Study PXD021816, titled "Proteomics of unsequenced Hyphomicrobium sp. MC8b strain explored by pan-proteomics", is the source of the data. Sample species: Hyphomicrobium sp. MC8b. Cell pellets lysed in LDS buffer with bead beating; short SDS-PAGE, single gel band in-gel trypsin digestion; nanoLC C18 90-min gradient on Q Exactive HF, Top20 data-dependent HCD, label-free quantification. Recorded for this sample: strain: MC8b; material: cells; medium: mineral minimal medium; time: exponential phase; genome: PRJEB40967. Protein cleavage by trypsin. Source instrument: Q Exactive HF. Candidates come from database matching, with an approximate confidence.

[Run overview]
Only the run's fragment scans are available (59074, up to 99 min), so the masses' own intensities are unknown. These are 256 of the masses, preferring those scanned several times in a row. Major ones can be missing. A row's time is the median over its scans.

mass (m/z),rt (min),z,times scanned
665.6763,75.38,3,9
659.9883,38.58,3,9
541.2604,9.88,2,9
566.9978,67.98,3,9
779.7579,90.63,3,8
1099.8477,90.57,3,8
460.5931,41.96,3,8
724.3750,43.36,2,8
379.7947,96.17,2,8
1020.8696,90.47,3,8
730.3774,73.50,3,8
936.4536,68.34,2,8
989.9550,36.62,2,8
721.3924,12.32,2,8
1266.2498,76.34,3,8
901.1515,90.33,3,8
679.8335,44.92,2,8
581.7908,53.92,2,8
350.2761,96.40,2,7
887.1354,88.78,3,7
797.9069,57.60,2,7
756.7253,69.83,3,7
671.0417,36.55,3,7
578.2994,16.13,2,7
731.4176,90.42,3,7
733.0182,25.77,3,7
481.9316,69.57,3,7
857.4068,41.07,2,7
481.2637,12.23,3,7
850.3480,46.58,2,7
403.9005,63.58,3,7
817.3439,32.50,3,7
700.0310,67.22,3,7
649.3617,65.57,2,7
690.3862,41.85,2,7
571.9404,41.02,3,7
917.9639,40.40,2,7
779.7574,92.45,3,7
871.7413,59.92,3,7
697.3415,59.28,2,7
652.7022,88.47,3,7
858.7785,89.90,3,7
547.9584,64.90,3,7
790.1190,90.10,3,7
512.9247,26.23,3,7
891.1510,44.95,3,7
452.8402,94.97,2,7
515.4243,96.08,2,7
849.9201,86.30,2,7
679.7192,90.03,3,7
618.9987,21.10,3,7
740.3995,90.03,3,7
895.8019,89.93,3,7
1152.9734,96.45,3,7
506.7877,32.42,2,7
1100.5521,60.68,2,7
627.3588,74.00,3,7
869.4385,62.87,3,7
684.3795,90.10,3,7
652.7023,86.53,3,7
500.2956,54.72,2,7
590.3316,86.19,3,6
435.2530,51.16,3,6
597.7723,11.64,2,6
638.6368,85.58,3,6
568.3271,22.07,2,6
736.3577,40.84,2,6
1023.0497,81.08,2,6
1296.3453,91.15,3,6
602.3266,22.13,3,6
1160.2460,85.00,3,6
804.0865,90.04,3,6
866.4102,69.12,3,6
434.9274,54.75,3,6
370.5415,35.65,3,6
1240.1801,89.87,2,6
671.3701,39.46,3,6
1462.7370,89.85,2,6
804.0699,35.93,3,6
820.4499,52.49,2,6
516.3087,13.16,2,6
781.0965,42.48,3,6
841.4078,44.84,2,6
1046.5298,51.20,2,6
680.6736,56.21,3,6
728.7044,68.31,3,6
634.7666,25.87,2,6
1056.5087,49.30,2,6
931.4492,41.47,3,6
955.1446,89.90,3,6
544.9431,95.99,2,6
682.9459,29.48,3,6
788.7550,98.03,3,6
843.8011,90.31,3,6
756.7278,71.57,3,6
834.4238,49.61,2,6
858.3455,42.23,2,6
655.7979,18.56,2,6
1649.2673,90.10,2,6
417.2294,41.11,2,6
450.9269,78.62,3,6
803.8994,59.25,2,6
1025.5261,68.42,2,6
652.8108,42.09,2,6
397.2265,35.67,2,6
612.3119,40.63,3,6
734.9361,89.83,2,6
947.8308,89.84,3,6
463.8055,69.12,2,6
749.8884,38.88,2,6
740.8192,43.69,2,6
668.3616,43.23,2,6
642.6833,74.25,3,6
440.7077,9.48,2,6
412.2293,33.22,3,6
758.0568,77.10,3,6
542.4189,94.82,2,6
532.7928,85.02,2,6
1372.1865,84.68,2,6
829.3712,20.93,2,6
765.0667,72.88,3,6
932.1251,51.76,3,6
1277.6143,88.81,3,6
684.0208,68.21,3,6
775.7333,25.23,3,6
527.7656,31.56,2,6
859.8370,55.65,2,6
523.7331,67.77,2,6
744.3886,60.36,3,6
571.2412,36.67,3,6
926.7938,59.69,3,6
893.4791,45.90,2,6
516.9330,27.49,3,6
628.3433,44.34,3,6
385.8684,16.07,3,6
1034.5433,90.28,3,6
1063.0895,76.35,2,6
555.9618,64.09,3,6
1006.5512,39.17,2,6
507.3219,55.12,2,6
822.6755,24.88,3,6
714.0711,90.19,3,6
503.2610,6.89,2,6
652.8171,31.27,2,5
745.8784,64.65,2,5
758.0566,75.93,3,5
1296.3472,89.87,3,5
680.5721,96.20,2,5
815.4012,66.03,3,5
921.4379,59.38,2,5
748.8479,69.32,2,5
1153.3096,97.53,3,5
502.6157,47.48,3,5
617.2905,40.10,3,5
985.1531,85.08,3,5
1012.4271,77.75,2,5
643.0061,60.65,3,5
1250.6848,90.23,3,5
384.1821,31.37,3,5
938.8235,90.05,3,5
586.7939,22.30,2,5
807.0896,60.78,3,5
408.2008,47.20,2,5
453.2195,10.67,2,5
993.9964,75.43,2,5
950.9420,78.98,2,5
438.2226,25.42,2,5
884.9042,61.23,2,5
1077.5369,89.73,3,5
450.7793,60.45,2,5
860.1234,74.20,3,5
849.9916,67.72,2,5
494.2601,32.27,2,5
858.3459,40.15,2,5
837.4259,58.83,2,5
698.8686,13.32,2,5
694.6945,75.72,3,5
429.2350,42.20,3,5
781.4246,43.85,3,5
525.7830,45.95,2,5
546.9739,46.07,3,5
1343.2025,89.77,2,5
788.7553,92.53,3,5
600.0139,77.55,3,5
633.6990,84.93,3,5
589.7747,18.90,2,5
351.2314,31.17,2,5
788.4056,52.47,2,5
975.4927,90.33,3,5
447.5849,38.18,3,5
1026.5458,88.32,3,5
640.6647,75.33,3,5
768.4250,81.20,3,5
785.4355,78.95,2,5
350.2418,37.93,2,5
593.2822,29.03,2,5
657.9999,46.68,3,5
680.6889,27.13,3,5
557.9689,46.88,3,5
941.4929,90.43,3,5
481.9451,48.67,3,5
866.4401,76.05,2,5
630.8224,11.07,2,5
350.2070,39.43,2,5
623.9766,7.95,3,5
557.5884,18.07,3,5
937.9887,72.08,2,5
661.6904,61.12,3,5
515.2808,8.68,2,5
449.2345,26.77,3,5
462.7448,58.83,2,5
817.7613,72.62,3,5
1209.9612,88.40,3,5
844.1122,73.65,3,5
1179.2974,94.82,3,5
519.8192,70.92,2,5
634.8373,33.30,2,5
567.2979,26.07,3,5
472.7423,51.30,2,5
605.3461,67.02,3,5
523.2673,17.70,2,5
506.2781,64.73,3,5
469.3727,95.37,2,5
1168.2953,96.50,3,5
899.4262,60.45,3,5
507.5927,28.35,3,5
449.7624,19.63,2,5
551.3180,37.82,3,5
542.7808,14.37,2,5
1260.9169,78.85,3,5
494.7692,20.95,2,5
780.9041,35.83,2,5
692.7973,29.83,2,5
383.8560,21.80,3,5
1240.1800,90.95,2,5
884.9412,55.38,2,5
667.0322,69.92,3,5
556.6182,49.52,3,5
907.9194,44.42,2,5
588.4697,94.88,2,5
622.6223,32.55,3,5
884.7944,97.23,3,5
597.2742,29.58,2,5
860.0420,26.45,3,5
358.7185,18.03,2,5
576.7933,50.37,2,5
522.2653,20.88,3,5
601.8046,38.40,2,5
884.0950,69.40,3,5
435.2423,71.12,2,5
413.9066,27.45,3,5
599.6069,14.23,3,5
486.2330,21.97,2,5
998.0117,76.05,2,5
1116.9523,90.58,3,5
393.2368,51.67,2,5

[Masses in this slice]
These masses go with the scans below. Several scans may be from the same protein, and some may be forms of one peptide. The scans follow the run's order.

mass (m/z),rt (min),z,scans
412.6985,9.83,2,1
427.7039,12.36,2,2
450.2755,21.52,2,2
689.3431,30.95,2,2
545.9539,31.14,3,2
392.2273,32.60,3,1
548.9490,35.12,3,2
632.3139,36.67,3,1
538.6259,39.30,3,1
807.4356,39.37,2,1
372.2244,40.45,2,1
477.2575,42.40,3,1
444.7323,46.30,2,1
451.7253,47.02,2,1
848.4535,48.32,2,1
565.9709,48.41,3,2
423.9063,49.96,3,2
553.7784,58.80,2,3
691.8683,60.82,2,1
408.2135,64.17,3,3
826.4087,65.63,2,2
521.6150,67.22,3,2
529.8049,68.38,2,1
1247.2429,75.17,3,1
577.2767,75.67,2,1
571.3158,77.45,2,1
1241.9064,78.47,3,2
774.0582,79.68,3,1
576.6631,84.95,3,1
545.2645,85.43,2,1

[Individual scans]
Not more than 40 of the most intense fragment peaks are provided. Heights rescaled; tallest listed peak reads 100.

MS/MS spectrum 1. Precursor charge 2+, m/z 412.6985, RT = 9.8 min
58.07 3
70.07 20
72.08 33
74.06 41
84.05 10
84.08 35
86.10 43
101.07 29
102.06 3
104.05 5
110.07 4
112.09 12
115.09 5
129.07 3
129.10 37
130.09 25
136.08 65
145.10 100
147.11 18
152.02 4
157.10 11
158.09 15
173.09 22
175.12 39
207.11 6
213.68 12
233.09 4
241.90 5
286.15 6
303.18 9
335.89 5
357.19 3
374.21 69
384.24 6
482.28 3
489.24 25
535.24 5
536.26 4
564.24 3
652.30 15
Match: TAYDAGAR
Match confidence: 99%
Matched peaks: 74.06 -> a1+; 101.07 -> internal AG-CO; 112.09 -> Imm-R-NH3; 129.07 -> internal AG; 136.08 -> Imm-Y; 145.10 -> a2+; 158.09 -> y1-NH3+; 173.09 -> b2+; 175.12 -> y1+; 286.15 -> y3-NH3+; 303.18 -> y3+; 357.19 -> y4-NH3+; 374.21 -> y4+; 489.24 -> y5+; 652.30 -> y6+

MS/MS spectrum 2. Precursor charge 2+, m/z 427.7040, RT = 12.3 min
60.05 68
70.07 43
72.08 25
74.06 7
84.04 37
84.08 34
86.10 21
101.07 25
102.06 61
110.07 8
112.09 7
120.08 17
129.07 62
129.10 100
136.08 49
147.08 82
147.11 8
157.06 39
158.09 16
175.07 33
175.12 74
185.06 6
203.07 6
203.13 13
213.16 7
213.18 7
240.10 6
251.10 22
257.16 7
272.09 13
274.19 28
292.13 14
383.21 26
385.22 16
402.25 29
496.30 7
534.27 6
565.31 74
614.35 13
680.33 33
Match: SSDYQVR
Match confidence: 99%
Matched peaks: 60.05 -> a1+; 72.08 -> Imm-V; 84.04 -> Imm-Q-NH3; 101.07 -> Imm-Q; 112.09 -> Imm-R-NH3; 136.08 -> Imm-Y; 147.08 -> a2+; 157.06 -> b2-H2O+; 158.09 -> y1-NH3+; 175.07 -> b2+; 175.12 -> y1+; 185.06 -> internal SD-H2O; 203.07 -> internal SD; 257.16 -> y2-NH3+; 272.09 -> b3-H2O+; 274.19 -> y2+; 292.13 -> internal YQ; 385.22 -> y3-NH3+; 402.25 -> y3+; 565.31 -> y4+; 680.33 -> y5+

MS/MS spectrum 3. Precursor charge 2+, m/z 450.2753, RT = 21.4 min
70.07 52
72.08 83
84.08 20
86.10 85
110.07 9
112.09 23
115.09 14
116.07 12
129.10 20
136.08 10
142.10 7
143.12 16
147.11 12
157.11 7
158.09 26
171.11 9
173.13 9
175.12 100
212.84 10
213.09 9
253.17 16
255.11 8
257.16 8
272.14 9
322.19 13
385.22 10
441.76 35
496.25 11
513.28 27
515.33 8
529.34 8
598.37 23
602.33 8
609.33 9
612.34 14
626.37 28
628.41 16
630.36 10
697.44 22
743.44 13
Match: RDVAALVR
Match confidence: 95%
Matched peaks: 72.08 -> Imm-V; 86.10 -> Imm-L/I; 112.09 -> Imm-R-NH3; 143.12 -> internal VA-CO; 157.11 -> y1-H2O+; 158.09 -> y1-NH3+; 171.11 -> internal VA; 175.12 -> y1+; 255.11 -> b2-NH3+; 257.16 -> y2-NH3+; 272.14 -> b2+; 441.76 -> p-NH3++; 496.25 -> b5-NH3+; 513.28 -> b5+; 529.34 -> y5+; 598.37 -> a6+; 609.33 -> b6-NH3+; 626.37 -> b6+; 628.41 -> y6+; 743.44 -> y7+

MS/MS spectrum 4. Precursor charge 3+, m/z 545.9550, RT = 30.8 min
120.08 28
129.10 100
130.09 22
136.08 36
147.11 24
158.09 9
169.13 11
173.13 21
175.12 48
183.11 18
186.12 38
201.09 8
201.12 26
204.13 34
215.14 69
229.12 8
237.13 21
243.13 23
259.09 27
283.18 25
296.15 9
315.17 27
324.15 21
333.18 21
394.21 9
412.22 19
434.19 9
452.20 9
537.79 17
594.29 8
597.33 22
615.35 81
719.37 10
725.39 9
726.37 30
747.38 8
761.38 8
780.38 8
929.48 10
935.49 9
Match: IEEVVHWQPGKEGK
Match confidence: 90%
Matched peaks: 129.10 -> y1-H2O+; 130.09 -> y1-NH3+; 147.11 -> y1+; 186.12 -> y2-H2O+; 204.13 -> y2+; 215.14 -> a2+; 243.13 -> b2+; 283.18 -> internal PGK; 315.17 -> y3-H2O+; 333.18 -> y3+; 412.22 -> internal PGKE; 452.20 -> internal HWQ; 597.33 -> y6-H2O+; 615.35 -> y6+; 725.39 -> y7-H2O+; 726.37 -> y7-NH3+; 929.48 -> y8+

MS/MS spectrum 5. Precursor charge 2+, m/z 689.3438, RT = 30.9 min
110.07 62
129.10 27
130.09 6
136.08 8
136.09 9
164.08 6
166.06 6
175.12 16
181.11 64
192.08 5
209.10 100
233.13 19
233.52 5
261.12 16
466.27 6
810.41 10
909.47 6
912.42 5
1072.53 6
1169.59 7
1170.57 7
Match: HAPYVGESAFATK
Match confidence: 90%
Matched peaks: 110.07 -> Imm-H; 129.10 -> y1-H2O+; 130.09 -> y1-NH3+; 136.08 -> Imm-Y; 181.11 -> a2+; 209.10 -> b2+; 233.13 -> internal PY-CO; 261.12 -> internal PY; 466.27 -> y4+; 810.41 -> y8+; 909.47 -> y9+; 912.42 -> b9+; 1072.53 -> y10+; 1169.59 -> y11+

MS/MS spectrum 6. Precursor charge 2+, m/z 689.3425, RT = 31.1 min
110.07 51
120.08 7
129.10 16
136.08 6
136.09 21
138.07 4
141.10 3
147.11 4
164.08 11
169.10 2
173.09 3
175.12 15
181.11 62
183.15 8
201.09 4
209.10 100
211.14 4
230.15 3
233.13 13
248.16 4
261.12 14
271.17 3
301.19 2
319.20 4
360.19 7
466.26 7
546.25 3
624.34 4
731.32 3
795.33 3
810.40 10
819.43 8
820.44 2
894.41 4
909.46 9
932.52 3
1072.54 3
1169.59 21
Same precursor as scan 5 and at about the same time. Recurring here: that scan's b2+, y4+, y8+, y9+, y10+ and y11+.
Match: HAPYVGESAFATK
Match confidence: 99%
Matched peaks: 110.07 -> Imm-H; 120.08 -> Imm-F; 129.10 -> y1-H2O+; 136.08 -> Imm-Y; 141.10 -> internal AP-CO; 147.11 -> y1+; 169.10 -> internal AP; 173.09 -> internal AT; 181.11 -> a2+; 209.10 -> b2+; 230.15 -> y2-H2O+; 233.13 -> internal PY-CO; 248.16 -> y2+; 261.12 -> internal PY; 301.19 -> y3-H2O+; 319.20 -> y3+; 466.26 -> y4+; 546.25 -> internal PYVGE; 624.34 -> y6+; 810.40 -> y8+; 894.41 -> b9-H2O+; 909.46 -> y9+; 1072.54 -> y10+; 1169.59 -> y11+

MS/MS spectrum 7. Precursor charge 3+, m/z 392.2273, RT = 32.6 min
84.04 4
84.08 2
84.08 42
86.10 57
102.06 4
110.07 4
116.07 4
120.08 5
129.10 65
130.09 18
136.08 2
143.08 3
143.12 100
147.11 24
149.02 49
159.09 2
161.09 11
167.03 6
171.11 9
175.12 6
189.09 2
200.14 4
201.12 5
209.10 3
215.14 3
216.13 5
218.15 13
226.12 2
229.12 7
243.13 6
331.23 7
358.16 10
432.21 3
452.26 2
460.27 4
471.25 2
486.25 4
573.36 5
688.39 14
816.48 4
Match: GITSKDLELAK
Match confidence: 99%
Matched peaks: 84.04 -> Imm-E-H2O; 84.08 -> Imm-K-NH3; 86.10 -> Imm-L/I; 102.06 -> Imm-E; 129.10 -> y1-H2O+; 130.09 -> y1-NH3+; 143.12 -> a2+; 147.11 -> y1+; 161.09 -> internal TS-CO; 171.11 -> b2+; 189.09 -> internal TS; 200.14 -> y2-H2O+; 201.12 -> y2-NH3+; 215.14 -> internal IT; 216.13 -> internal SK; 218.15 -> y2+; 229.12 -> internal DL; 243.13 -> internal LE; 331.23 -> y3+; 358.16 -> internal DLE; 432.21 -> internal TSKD; 452.26 -> y8++; 460.27 -> y4+; 471.25 -> internal DLEL; 486.25 -> internal KDLE; 573.36 -> y5+; 688.39 -> y6+; 816.48 -> y7+

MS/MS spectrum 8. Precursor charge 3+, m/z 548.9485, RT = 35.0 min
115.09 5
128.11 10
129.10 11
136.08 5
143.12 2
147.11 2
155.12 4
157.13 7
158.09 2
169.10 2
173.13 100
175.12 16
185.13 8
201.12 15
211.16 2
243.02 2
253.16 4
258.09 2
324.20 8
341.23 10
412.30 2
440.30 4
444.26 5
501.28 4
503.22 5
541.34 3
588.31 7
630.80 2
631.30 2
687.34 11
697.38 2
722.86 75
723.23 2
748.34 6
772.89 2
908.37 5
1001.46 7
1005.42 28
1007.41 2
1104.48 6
Match: unknown

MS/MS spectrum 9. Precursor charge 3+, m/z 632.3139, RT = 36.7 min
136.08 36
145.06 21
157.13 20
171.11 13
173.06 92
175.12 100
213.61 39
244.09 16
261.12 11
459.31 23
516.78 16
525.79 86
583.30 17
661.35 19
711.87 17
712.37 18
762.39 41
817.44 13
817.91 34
Match: DGAQTTGVDFSLEDKRR
Match confidence: 99%
Matched peaks: 145.06 -> a2+; 173.06 -> b2+; 175.12 -> y1+; 244.09 -> b3+; 459.31 -> y3+; 516.78 -> y8-H2O++; 525.79 -> y8++; 583.30 -> y9++; 661.35 -> y11++; 711.87 -> y12++; 712.37 -> y12++ iso1; 762.39 -> y13++; 817.91 -> y14-NH3++

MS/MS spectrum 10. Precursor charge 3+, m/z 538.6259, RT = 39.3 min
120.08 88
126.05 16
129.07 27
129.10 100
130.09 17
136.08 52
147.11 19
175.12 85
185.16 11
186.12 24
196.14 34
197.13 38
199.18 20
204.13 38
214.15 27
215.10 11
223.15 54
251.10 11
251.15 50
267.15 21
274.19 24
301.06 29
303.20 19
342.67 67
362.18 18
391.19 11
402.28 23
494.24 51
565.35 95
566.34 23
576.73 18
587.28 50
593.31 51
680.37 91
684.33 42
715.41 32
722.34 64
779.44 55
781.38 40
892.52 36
Match: HIENVELVDYKVR
Match confidence: 99%
Matched peaks: 136.08 -> Imm-Y; 175.12 -> y1+; 215.10 -> internal VD; 223.15 -> a2+; 251.15 -> b2+; 274.19 -> y2+; 362.18 -> b3-H2O+; 402.28 -> y3+; 494.24 -> b4+; 565.35 -> y4+; 593.31 -> b5+; 680.37 -> y5+; 722.34 -> b6+; 779.44 -> y6+; 892.52 -> y7+

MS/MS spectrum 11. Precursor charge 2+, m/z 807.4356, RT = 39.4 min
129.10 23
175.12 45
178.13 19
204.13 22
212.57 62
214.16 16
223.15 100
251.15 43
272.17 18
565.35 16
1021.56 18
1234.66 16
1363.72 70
The same neutral mass as scan 10, in a different charge state and at about the same time. The peaks in common include scan 10's b2+, y1+ and y4+.
Match: HIENVELVDYKVR
Match confidence: 90%
Matched peaks: 175.12 -> y1+; 223.15 -> a2+; 251.15 -> b2+; 565.35 -> y4+; 1021.56 -> y8+; 1234.66 -> y10+; 1363.72 -> y11+

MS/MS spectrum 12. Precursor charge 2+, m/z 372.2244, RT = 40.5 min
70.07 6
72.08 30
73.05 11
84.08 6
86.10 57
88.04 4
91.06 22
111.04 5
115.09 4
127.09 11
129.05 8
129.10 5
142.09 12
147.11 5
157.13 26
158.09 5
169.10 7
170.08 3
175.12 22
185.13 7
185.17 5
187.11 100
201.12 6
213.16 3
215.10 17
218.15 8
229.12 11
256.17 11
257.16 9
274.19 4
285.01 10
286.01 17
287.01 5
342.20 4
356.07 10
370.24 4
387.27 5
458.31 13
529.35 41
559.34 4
Match: DVAALVR
Match confidence: 99%
Matched peaks: 72.08 -> Imm-V; 86.10 -> Imm-L/I; 88.04 -> a1+; 157.13 -> internal AL-CO; 158.09 -> y1-NH3+; 175.12 -> y1+; 185.13 -> internal AL; 185.17 -> internal LV-CO; 187.11 -> a2+; 213.16 -> internal LV; 215.10 -> b2+; 256.17 -> internal AAL; 257.16 -> y2-NH3+; 274.19 -> y2+; 370.24 -> y3-NH3+; 387.27 -> y3+; 458.31 -> y4+; 529.35 -> y5+

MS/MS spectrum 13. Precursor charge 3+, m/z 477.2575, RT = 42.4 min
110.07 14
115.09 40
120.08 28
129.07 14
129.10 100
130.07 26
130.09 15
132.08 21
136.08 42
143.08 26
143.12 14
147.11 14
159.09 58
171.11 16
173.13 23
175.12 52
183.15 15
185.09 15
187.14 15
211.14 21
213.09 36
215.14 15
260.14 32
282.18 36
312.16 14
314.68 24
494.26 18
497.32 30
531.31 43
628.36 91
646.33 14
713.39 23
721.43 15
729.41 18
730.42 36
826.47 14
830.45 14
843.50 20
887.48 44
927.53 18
Match: QIRSDLADRAER
Match confidence: 60%
Runners-up: QDGRVIETRPMK (prob. 15%)
Matched peaks under the best match: 175.12 -> y1+; 531.31 -> y4+; 646.33 -> y5+; 713.39 -> b6+; 830.45 -> y7+

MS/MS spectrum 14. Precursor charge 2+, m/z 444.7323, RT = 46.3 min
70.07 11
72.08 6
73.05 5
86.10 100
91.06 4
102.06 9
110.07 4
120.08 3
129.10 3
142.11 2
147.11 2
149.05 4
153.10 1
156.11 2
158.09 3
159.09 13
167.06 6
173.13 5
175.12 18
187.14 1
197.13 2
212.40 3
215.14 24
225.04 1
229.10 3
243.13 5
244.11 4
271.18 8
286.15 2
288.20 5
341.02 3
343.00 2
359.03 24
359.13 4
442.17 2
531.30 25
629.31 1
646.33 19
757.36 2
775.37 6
Match: LEDGWIR
Match confidence: 99%
Matched peaks: 86.10 -> Imm-L/I; 102.06 -> Imm-E; 158.09 -> y1-NH3+; 159.09 -> Imm-W; 175.12 -> y1+; 215.14 -> a2+; 243.13 -> b2+; 244.11 -> internal GW; 271.18 -> y2-NH3+; 288.20 -> y2+; 359.13 -> internal DGW; 531.30 -> y4+; 629.31 -> y5-NH3+; 646.33 -> y5+; 757.36 -> y6-H2O+; 775.37 -> y6+

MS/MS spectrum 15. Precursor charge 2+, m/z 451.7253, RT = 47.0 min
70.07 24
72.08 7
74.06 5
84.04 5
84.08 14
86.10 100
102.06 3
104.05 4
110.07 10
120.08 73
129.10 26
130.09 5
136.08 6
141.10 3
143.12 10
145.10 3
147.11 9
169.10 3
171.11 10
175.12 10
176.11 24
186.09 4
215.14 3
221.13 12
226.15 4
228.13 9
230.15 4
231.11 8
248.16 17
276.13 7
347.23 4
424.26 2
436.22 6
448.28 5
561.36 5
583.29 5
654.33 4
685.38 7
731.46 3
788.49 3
Match: FTAFGMTK
Match confidence: 99%
Matched peaks: 74.06 -> Imm-T; 84.08 -> Imm-K-NH3; 104.05 -> Imm-M; 120.08 -> Imm-F; 129.10 -> y1-H2O+; 130.09 -> y1-NH3+; 147.11 -> y1+; 221.13 -> a2+; 230.15 -> y2-H2O+; 231.11 -> b2-H2O+; 248.16 -> y2+; 276.13 -> internal AFG; 436.22 -> y4+; 583.29 -> y5+; 654.33 -> y6+

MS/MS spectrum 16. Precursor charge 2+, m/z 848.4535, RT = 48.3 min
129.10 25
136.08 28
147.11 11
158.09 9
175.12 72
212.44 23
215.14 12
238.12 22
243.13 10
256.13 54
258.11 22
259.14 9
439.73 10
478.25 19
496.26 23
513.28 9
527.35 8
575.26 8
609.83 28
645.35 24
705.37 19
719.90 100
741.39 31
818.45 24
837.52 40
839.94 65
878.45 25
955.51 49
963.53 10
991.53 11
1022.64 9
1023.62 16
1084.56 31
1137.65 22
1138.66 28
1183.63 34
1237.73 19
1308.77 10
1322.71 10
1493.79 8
Match: AGEVRVEHLLNAMTR
Match confidence: 99%
Matched peaks: 158.09 -> y1-NH3+; 175.12 -> y1+; 258.11 -> b3+; 259.14 -> y2-NH3+; 439.73 -> b8++; 478.25 -> y4+; 496.26 -> b9++; 513.28 -> b5+; 575.26 -> y5-NH3+; 609.83 -> b11++; 645.35 -> b12++; 705.37 -> y6+; 719.90 -> y12++; 741.39 -> b7+; 818.45 -> y7+; 839.94 -> p-NH3++; 878.45 -> b8+; 955.51 -> y8+; 963.53 -> a9+; 991.53 -> b9+; 1084.56 -> y9+; 1183.63 -> y10+; 1322.71 -> y11-NH3+

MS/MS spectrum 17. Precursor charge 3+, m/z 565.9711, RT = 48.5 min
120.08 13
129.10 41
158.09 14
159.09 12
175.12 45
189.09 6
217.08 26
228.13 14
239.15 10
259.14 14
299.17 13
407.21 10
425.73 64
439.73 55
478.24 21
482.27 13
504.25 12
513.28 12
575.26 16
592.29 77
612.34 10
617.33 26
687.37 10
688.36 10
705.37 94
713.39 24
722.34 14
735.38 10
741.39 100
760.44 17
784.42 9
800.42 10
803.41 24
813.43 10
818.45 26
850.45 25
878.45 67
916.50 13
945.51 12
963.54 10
The same neutral mass as scan 16, at another charge and at about the same time. The peaks in common include that scan's b5+, b7+, b8+, b8++, y1+, y4+, y6+ and y7+.
Match: AGEVRVEHLLNAMTR
Match confidence: 99%
Matched peaks: 158.09 -> y1-NH3+; 175.12 -> y1+; 228.13 -> internal LN; 259.14 -> y2-NH3+; 299.17 -> internal LNA; 407.21 -> y3+; 439.73 -> b8++; 478.24 -> y4+; 513.28 -> b5+; 575.26 -> y5-NH3+; 592.29 -> y5+; 612.34 -> b6+; 705.37 -> y6+; 713.39 -> a7+; 741.39 -> b7+; 784.42 -> y13++; 818.45 -> y7+; 850.45 -> a8+; 878.45 -> b8+

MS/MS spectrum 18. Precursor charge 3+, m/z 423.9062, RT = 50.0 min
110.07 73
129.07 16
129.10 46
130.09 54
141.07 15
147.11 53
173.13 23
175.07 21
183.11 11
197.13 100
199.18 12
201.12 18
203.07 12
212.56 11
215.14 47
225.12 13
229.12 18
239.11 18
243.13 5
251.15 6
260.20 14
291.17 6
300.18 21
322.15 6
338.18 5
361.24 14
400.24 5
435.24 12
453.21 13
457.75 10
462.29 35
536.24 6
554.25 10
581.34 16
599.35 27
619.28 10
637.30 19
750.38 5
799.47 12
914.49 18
Match: no peptide assigned

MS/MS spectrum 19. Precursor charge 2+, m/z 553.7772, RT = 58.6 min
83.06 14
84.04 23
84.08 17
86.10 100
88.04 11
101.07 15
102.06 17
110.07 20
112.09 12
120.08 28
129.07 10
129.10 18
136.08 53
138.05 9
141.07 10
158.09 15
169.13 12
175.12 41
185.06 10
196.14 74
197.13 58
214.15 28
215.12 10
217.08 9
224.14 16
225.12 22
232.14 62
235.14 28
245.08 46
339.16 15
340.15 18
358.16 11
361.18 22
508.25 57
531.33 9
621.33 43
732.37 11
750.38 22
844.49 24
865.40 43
Match: QLDELFEGR
Match confidence: 99%
Matched peaks: 84.04 -> Imm-E-H2O; 86.10 -> Imm-L/I; 88.04 -> Imm-D; 101.07 -> a1+; 102.06 -> Imm-E; 112.09 -> Imm-R-NH3; 120.08 -> Imm-F; 158.09 -> y1-NH3+; 175.12 -> y1+; 214.15 -> a2+; 215.12 -> y2-NH3+; 217.08 -> internal DE-CO; 224.14 -> b2-H2O+; 225.12 -> b2-NH3+; 232.14 -> y2+; 245.08 -> internal DE; 339.16 -> b3-H2O+; 340.15 -> b3-NH3+; 358.16 -> internal LDE; 361.18 -> y3+; 508.25 -> y4+; 621.33 -> y5+; 732.37 -> y6-H2O+; 750.38 -> y6+; 865.40 -> y7+

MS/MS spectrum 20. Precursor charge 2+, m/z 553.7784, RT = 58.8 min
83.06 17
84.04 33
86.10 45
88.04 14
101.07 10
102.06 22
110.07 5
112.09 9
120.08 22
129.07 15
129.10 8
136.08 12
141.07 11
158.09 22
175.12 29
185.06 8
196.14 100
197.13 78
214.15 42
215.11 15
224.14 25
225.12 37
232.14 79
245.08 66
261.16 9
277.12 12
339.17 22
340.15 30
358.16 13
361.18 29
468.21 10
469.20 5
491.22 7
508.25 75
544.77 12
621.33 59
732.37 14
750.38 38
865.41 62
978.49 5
Same precursor as scan 19 and at about the same time. Shared peaks include that scan's y1+, y2+, y3+, y4+, y5+, y6+ and y7+.
Match: QLDELFEGR
Match confidence: 99%
Matched peaks: 84.04 -> Imm-E-H2O; 86.10 -> Imm-L/I; 88.04 -> Imm-D; 101.07 -> a1+; 102.06 -> Imm-E; 112.09 -> Imm-R-NH3; 120.08 -> Imm-F; 158.09 -> y1-NH3+; 175.12 -> y1+; 214.15 -> a2+; 215.11 -> y2-NH3+; 224.14 -> b2-H2O+; 225.12 -> b2-NH3+; 232.14 -> y2+; 245.08 -> internal DE; 261.16 -> internal LF; 277.12 -> internal FE; 339.17 -> b3-H2O+; 340.15 -> b3-NH3+; 358.16 -> internal LDE; 361.18 -> y3+; 468.21 -> b4-H2O+; 469.20 -> b4-NH3+; 491.22 -> y4-NH3+; 508.25 -> y4+; 544.77 -> p-H2O++; 621.33 -> y5+; 732.37 -> y6-H2O+; 750.38 -> y6+; 865.41 -> y7+; 978.49 -> y8+

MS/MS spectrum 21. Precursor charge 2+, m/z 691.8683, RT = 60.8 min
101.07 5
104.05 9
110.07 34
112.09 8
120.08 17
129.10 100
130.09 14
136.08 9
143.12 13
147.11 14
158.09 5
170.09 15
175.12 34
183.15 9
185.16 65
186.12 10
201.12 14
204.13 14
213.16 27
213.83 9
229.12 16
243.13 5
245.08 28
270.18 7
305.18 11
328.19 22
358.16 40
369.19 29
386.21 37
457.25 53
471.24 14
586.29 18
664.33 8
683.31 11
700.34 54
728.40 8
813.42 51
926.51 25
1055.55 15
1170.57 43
Match: VLDE[+14.0157]VLNEAPNR
Match confidence: 85%
Matched peaks: 112.09 -> Imm-R-NH3; 158.09 -> y1-NH3+; 175.12 -> y1+; 185.16 -> a2+; 201.12 -> internal LD-CO; 213.16 -> b2+; 229.12 -> internal LD; 243.13 -> internal E[+14.0157]V; 328.19 -> b3+; 358.16 -> internal DE[+14.0157]V; 369.19 -> y3-NH3+; 386.21 -> y3+; 457.25 -> y4+; 471.24 -> b4+; 586.29 -> y5+; 683.31 -> y6-NH3+; 700.34 -> y6+; 813.42 -> y7+; 1055.55 -> y9+; 1170.57 -> y10+

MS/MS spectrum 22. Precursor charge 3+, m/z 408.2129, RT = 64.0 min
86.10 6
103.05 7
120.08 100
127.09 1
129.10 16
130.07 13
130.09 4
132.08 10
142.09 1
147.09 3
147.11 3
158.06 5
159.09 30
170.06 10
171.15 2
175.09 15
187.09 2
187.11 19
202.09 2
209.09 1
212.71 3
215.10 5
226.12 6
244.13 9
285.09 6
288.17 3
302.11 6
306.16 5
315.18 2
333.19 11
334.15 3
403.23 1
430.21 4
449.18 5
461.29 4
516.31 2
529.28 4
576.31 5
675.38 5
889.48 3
Match: FWDVVDKWK
Match confidence: 99%
Matched peaks: 120.08 -> Imm-F; 129.10 -> y1-H2O+; 130.09 -> y1-NH3+; 147.11 -> y1+; 159.09 -> Imm-W; 187.11 -> internal DV-CO; 215.10 -> internal DV; 244.13 -> internal DK; 302.11 -> internal WD; 306.16 -> a2+; 315.18 -> y2-H2O+; 333.19 -> y2+; 334.15 -> b2+; 430.21 -> internal DKW; 449.18 -> b3+; 461.29 -> y3+; 529.28 -> y8-H2O++; 576.31 -> y4+; 675.38 -> y5+; 889.48 -> y7+

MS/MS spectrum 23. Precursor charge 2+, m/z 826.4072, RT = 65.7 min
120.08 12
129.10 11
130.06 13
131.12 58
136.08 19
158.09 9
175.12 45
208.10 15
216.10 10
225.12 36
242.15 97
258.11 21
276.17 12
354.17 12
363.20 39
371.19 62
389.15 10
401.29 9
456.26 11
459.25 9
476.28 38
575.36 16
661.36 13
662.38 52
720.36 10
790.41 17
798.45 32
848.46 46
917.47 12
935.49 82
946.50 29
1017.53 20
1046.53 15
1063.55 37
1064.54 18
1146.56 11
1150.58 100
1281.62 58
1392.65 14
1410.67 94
Match: LQEMSQSW[+15.9949]AVLSTR
Match confidence: 99%
Matched peaks: 158.09 -> y1-NH3+; 175.12 -> y1+; 216.10 -> internal SQ; 225.12 -> b2-NH3+; 242.15 -> b2+; 258.11 -> internal QE; 276.17 -> y2+; 354.17 -> b3-NH3+; 363.20 -> y3+; 371.19 -> b3+; 389.15 -> internal QEM; 459.25 -> y4-NH3+; 476.28 -> y4+; 848.46 -> y7+; 917.47 -> y8-H2O+; 935.49 -> y8+; 1046.53 -> y9-NH3+; 1063.55 -> y9+; 1150.58 -> y10+; 1281.62 -> y11+; 1392.65 -> y12-H2O+; 1410.67 -> y12+

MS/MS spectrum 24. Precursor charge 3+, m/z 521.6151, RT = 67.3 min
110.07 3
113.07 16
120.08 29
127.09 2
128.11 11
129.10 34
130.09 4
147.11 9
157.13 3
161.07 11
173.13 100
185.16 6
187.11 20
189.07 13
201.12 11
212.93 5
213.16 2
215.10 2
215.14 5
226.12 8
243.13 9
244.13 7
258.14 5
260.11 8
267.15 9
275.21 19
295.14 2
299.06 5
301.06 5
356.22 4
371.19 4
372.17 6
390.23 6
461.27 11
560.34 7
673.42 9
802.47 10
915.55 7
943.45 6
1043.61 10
Match: SIGMMGAIELVADKK
Match confidence: 99%
Matched peaks: 129.10 -> y1-H2O+; 130.09 -> y1-NH3+; 147.11 -> y1+; 161.07 -> internal GM-CO; 173.13 -> a2+; 185.16 -> internal LV-CO; 187.11 -> y3-NH3++; 189.07 -> internal GM; 201.12 -> b2+; 213.16 -> internal LV; 215.14 -> internal IE-CO; 243.13 -> internal IE; 244.13 -> internal DK; 258.14 -> b3+; 260.11 -> internal MGA; 275.21 -> y2+; 356.22 -> internal IEL; 371.19 -> internal GAIE; 390.23 -> y3+; 461.27 -> y4+; 560.34 -> y5+; 673.42 -> y6+; 802.47 -> y7+; 915.55 -> y8+; 1043.61 -> y10+

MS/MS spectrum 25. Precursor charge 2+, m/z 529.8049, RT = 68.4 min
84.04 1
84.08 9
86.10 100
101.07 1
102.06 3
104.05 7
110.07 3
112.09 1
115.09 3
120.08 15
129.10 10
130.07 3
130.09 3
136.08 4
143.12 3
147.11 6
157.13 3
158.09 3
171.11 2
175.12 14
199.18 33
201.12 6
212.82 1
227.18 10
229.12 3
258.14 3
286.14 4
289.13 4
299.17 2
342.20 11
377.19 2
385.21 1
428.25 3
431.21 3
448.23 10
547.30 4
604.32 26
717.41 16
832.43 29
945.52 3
Match: LLDLGVAAMR
Match confidence: 99%
Matched peaks: 86.10 -> Imm-L/I; 104.05 -> Imm-M; 112.09 -> Imm-R-NH3; 143.12 -> internal LG-CO; 158.09 -> y1-NH3+; 171.11 -> internal LG; 175.12 -> y1+; 199.18 -> a2+; 201.12 -> internal LD-CO; 227.18 -> b2+; 229.12 -> internal LD; 286.14 -> internal DLG; 289.13 -> y2-NH3+; 299.17 -> internal GVAA; 342.20 -> b3+; 377.19 -> y3+; 385.21 -> internal DLGV; 431.21 -> y4-NH3+; 448.23 -> y4+; 547.30 -> y5+; 604.32 -> y6+; 717.41 -> y7+; 832.43 -> y8+; 945.52 -> y9+

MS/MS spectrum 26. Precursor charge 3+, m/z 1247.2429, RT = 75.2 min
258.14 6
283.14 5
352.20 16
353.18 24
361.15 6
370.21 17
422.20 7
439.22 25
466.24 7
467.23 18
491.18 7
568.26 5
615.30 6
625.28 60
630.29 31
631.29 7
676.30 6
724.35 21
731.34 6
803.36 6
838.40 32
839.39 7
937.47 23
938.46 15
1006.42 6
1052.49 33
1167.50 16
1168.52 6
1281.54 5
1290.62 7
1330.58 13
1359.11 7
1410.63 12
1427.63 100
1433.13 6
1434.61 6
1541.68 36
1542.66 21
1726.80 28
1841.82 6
Match: NLQNYTQM[+15.9949]GGSLEVFSLDGKNPYDDVNVGEYEK
Match confidence: 90%
Matched peaks: 258.14 -> y2-H2O+; 370.21 -> internal VNVG; 439.22 -> y3+; 491.18 -> internal PYDD; 568.26 -> y4+; 625.28 -> y5+; 724.35 -> y6+; 838.40 -> y7+; 937.47 -> y8+; 1052.49 -> y9+; 1167.50 -> y10+; 1330.58 -> y11+; 1427.63 -> y12+; 1541.68 -> y13+; 1726.80 -> y15+; 1841.82 -> y16+

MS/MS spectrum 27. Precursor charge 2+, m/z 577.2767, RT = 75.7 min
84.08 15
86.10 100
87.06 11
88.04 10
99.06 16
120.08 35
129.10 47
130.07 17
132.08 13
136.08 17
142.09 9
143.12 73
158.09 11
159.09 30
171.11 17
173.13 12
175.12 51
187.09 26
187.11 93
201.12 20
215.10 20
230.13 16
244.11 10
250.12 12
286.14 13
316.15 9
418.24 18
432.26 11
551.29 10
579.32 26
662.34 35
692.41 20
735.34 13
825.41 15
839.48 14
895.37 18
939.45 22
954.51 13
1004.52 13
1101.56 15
Match: DVNYGWMLR
Match confidence: 50%
Runners-up: DVNYGWMIR (prob. 50%)
Matched peaks under the best match: 86.10 -> Imm-L/I; 87.06 -> Imm-N; 88.04 -> a1+; 136.08 -> Imm-Y; 158.09 -> y1-NH3+; 159.09 -> Imm-W; 175.12 -> y1+; 187.11 -> a2+; 215.10 -> b2+; 244.11 -> internal GW; 662.34 -> y5+; 825.41 -> y6+; 939.45 -> y7+
Further peaks fit a co-eluting peptide: LSDFLFVASR, charge 2, m/z 577.81; its peaks: 201.12 -> b2+; 316.15 -> b3+; 432.26 -> y4+; 579.32 -> y5+; 692.41 -> y6+; 839.48 -> y7+

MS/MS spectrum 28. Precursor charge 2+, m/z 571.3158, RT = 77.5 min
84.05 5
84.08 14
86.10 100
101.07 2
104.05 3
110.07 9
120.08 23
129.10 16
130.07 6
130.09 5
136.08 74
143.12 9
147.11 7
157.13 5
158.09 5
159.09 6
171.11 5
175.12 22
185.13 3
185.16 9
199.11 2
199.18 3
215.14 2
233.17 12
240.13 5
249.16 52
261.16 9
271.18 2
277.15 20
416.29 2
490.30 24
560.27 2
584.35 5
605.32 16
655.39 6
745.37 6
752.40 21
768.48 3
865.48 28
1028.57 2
Match: LYLFDTTLR
Match confidence: 99%
Matched peaks: 86.10 -> Imm-L/I; 120.08 -> Imm-F; 136.08 -> Imm-Y; 158.09 -> y1-NH3+; 175.12 -> y1+; 215.14 -> internal TL; 233.17 -> internal LF-CO; 249.16 -> a2+; 261.16 -> internal LF; 271.18 -> y2-NH3+; 277.15 -> b2+; 490.30 -> y4+; 605.32 -> y5+; 752.40 -> y6+; 865.48 -> y7+

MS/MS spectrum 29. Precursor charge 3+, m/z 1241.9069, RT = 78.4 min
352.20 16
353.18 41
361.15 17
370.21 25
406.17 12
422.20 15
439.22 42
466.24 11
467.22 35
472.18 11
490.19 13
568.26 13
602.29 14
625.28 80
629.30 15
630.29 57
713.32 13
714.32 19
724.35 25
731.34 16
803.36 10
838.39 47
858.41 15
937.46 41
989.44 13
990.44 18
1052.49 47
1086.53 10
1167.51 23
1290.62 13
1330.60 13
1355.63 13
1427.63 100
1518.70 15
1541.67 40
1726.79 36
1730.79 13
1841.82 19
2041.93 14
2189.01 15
Against scan 26, the neutral mass is about 16.01 Da lighter. The peaks in common include that scan's y7+, y8+, y9+, y10+, y12+, y13+, y15+ and y16+.
Match: NLQNYTQMGGSLEVFSLDGKNPYDDVNVGEYEK
Match confidence: 90%
Matched peaks: 361.15 -> internal TQM; 370.21 -> internal VNVG; 406.17 -> internal QNY; 439.22 -> y3+; 490.19 -> internal NPYD; 568.26 -> y4+; 625.28 -> y5+; 714.32 -> y12++; 724.35 -> y6+; 838.39 -> y7+; 937.46 -> y8+; 1052.49 -> y9+; 1167.51 -> y10+; 1427.63 -> y12+; 1518.70 -> b14-NH3+; 1541.67 -> y13+; 1726.79 -> y15+; 1841.82 -> y16+; 2041.93 -> y18+; 2189.01 -> y19+

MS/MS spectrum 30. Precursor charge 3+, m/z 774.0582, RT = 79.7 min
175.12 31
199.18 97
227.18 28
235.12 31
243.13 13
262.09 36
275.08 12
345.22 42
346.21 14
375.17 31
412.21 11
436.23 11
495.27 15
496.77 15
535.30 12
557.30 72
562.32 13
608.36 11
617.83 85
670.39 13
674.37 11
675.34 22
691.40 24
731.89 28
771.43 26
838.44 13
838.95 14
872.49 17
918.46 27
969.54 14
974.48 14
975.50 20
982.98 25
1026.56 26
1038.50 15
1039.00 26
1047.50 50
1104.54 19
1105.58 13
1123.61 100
Match: no confident match

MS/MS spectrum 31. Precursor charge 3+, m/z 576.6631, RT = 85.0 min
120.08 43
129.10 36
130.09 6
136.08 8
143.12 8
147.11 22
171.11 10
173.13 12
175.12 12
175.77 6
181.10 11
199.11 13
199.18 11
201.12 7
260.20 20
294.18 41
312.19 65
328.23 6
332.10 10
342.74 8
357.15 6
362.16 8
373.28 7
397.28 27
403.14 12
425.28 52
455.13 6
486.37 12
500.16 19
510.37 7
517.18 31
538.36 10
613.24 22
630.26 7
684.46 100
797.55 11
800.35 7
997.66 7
Match: C[+57.0215]GNANLTSIIPTLLLK
Match confidence: 99%
Matched peaks: 129.10 -> y1-H2O+; 130.09 -> y1-NH3+; 147.11 -> y1+; 171.11 -> internal PT-CO; 173.13 -> internal SI-CO; 181.10 -> internal PT-H2O; 199.11 -> internal PT; 201.12 -> internal SI; 260.20 -> y2+; 294.18 -> internal IPT-H2O; 312.19 -> internal IPT; 332.10 -> b3+; 342.74 -> y6++; 357.15 -> internal GNAN; 373.28 -> y3+; 403.14 -> b4+; 425.28 -> internal IIPT; 486.37 -> y4+; 500.16 -> b5-NH3+; 517.18 -> b5+; 538.36 -> internal PTLLL; 613.24 -> b6-NH3+; 630.26 -> b6+; 684.46 -> y6+; 797.55 -> y7+; 997.66 -> y9+

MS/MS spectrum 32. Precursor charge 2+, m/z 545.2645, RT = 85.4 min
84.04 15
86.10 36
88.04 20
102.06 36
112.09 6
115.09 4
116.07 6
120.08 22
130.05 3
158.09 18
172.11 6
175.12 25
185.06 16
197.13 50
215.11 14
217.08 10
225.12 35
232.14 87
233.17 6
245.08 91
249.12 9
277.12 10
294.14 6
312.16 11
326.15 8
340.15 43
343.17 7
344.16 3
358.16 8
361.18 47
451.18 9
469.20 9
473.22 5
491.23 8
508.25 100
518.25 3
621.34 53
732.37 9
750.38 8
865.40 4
Relative to scan 19, the neutral mass is about 17.03 Da lighter. Recurring here: scan 19's y1+, y2+, y3+, y4+, y5+, y6+ and y7+.
Match: [-17.0265]-QLDELFEGR
Match confidence: 99%
Matched peaks: 84.04 -> a1+; 86.10 -> Imm-L/I; 88.04 -> Imm-D; 102.06 -> Imm-E; 112.09 -> Imm-R-NH3; 120.08 -> Imm-F; 158.09 -> y1-NH3+; 175.12 -> y1+; 197.13 -> a2+; 215.11 -> y2-NH3+; 217.08 -> internal DE-CO; 225.12 -> b2+; 232.14 -> y2+; 245.08 -> internal DE; 249.12 -> internal FE-CO; 277.12 -> internal FE; 312.16 -> a3+; 340.15 -> b3+; 343.17 -> y3-H2O+; 344.16 -> y3-NH3+; 358.16 -> internal LDE; 361.18 -> y3+; 451.18 -> b4-H2O+; 469.20 -> b4+; 491.23 -> y4-NH3+; 508.25 -> y4+; 621.34 -> y5+; 732.37 -> y6-H2O+; 750.38 -> y6+; 865.40 -> y7+

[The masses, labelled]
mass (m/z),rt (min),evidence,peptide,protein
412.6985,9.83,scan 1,TAYDAGAR,Citramalate synthase (A0A1I7NWQ7)
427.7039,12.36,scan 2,SSDYQVR,Citramalate synthase (A0A1I7NWQ7)
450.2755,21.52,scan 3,RDVAALVR,Agmatine deiminase (N0B9H7)
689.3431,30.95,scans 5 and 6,HAPYVGESAFATK,Citramalate synthase (A0A1I7NWQ7)
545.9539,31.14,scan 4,IEEVVHWQPGKEGK,4a-hydroxytetrahydrobiopterin dehydratase (A0A1I7NW31)
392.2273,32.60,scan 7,GITSKDLELAK,4a-hydroxytetrahydrobiopterin dehydratase (A0A1I7NW31)
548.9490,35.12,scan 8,unknown,-
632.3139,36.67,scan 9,DGAQTTGVDFSLEDKRR,Citramalate synthase (A0A1I7NWQ7)
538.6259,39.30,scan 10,HIENVELVDYKVR,Citramalate synthase (A0A1I7NWQ7)
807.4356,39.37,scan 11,HIENVELVDYKVR,Citramalate synthase (A0A1I7NWQ7)
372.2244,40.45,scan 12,DVAALVR,Agmatine deiminase (N0B9H7)
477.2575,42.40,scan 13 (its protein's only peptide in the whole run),QIRSDLADRAER (uncertain),"Uncharacterized protein (A0A1I7MTK0), if the peptide is right (rests on one peptide)"
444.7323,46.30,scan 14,LEDGWIR,4a-hydroxytetrahydrobiopterin dehydratase (A0A1I7NW31) (or a close relative)
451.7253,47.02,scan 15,FTAFGMTK,Citramalate synthase (A0A1I7NWQ7)
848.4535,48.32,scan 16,AGEVRVEHLLNAMTR,a variant or close relative of Clp R domain-containing protein (A0A1I7NGT6)
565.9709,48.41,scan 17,AGEVRVEHLLNAMTR,a variant or close relative of Clp R domain-containing protein (A0A1I7NGT6)
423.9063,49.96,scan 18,unknown,-
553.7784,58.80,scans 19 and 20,QLDELFEGR,-
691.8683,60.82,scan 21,VLDE[+14.0157]VLNEAPNR,Citramalate synthase (A0A1I7NWQ7)
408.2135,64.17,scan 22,FWDVVDKWK,-
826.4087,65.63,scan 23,LQEMSQSW[+15.9949]AVLSTR,Clp R domain-containing protein (A0A1I7NGT6)
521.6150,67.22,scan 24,SIGMMGAIELVADKK,-
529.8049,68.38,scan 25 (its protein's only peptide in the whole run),LLDLGVAAMR,"Kef-type potassium/proton antiporter, CPA2 family (A0A1I7NV94) (rests on one peptide)"
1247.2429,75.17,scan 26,NLQNYTQM[+15.9949]GGSLEVFSLDGKNPYDDVNVGEYEK,-
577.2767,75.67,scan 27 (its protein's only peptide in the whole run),DVNYGWMLR (I or L uncertain),Cytochrome b (A0A1I7MYE0) (rests on one peptide)
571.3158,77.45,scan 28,LYLFDTTLR,Citramalate synthase (A0A1I7NWQ7)
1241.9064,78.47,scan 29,NLQNYTQMGGSLEVFSLDGKNPYDDVNVGEYEK,-
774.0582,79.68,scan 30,unknown,-
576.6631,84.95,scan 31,C[+57.0215]GNANLTSIIPTLLLK,Citramalate synthase (A0A1I7NWQ7)
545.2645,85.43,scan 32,[-17.0265]-QLDELFEGR,-

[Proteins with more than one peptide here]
- Scans 1, 2, 5, 6, 9, 10, 11, 15, 21, 28 and 31: 9 peptides of Citramalate synthase (SAMN04488557_4131, A0A1I7NWQ7, Hyphomicrobium facile). These scans cover residues 6-31, 70-77, 106-112, 164-171, 240-255, 280-304 and 469-481 of its 543 residues.
- Scans 3 and 12: 2 peptides of Agmatine deiminase (HYPDE_40048, N0B9H7, Hyphomicrobium denitrificans). These scans cover residues 60-67 of its 360 residues.
- Scans 4, 7 and 14: 3 peptides of 4a-hydroxytetrahydrobiopterin dehydratase (SAMN04488557_3873, A0A1I7NW31, Hyphomicrobium facile). These scans cover residues 27-33, 82-92 and 94-107 of its 125 residues. 1 of the peptides could also come from a close relative.
- Scans 16, 17 and 23: 2 peptides of Clp R domain-containing protein (SAMN04488557_2132, A0A1I7NGT6, Hyphomicrobium facile) or of its close relatives.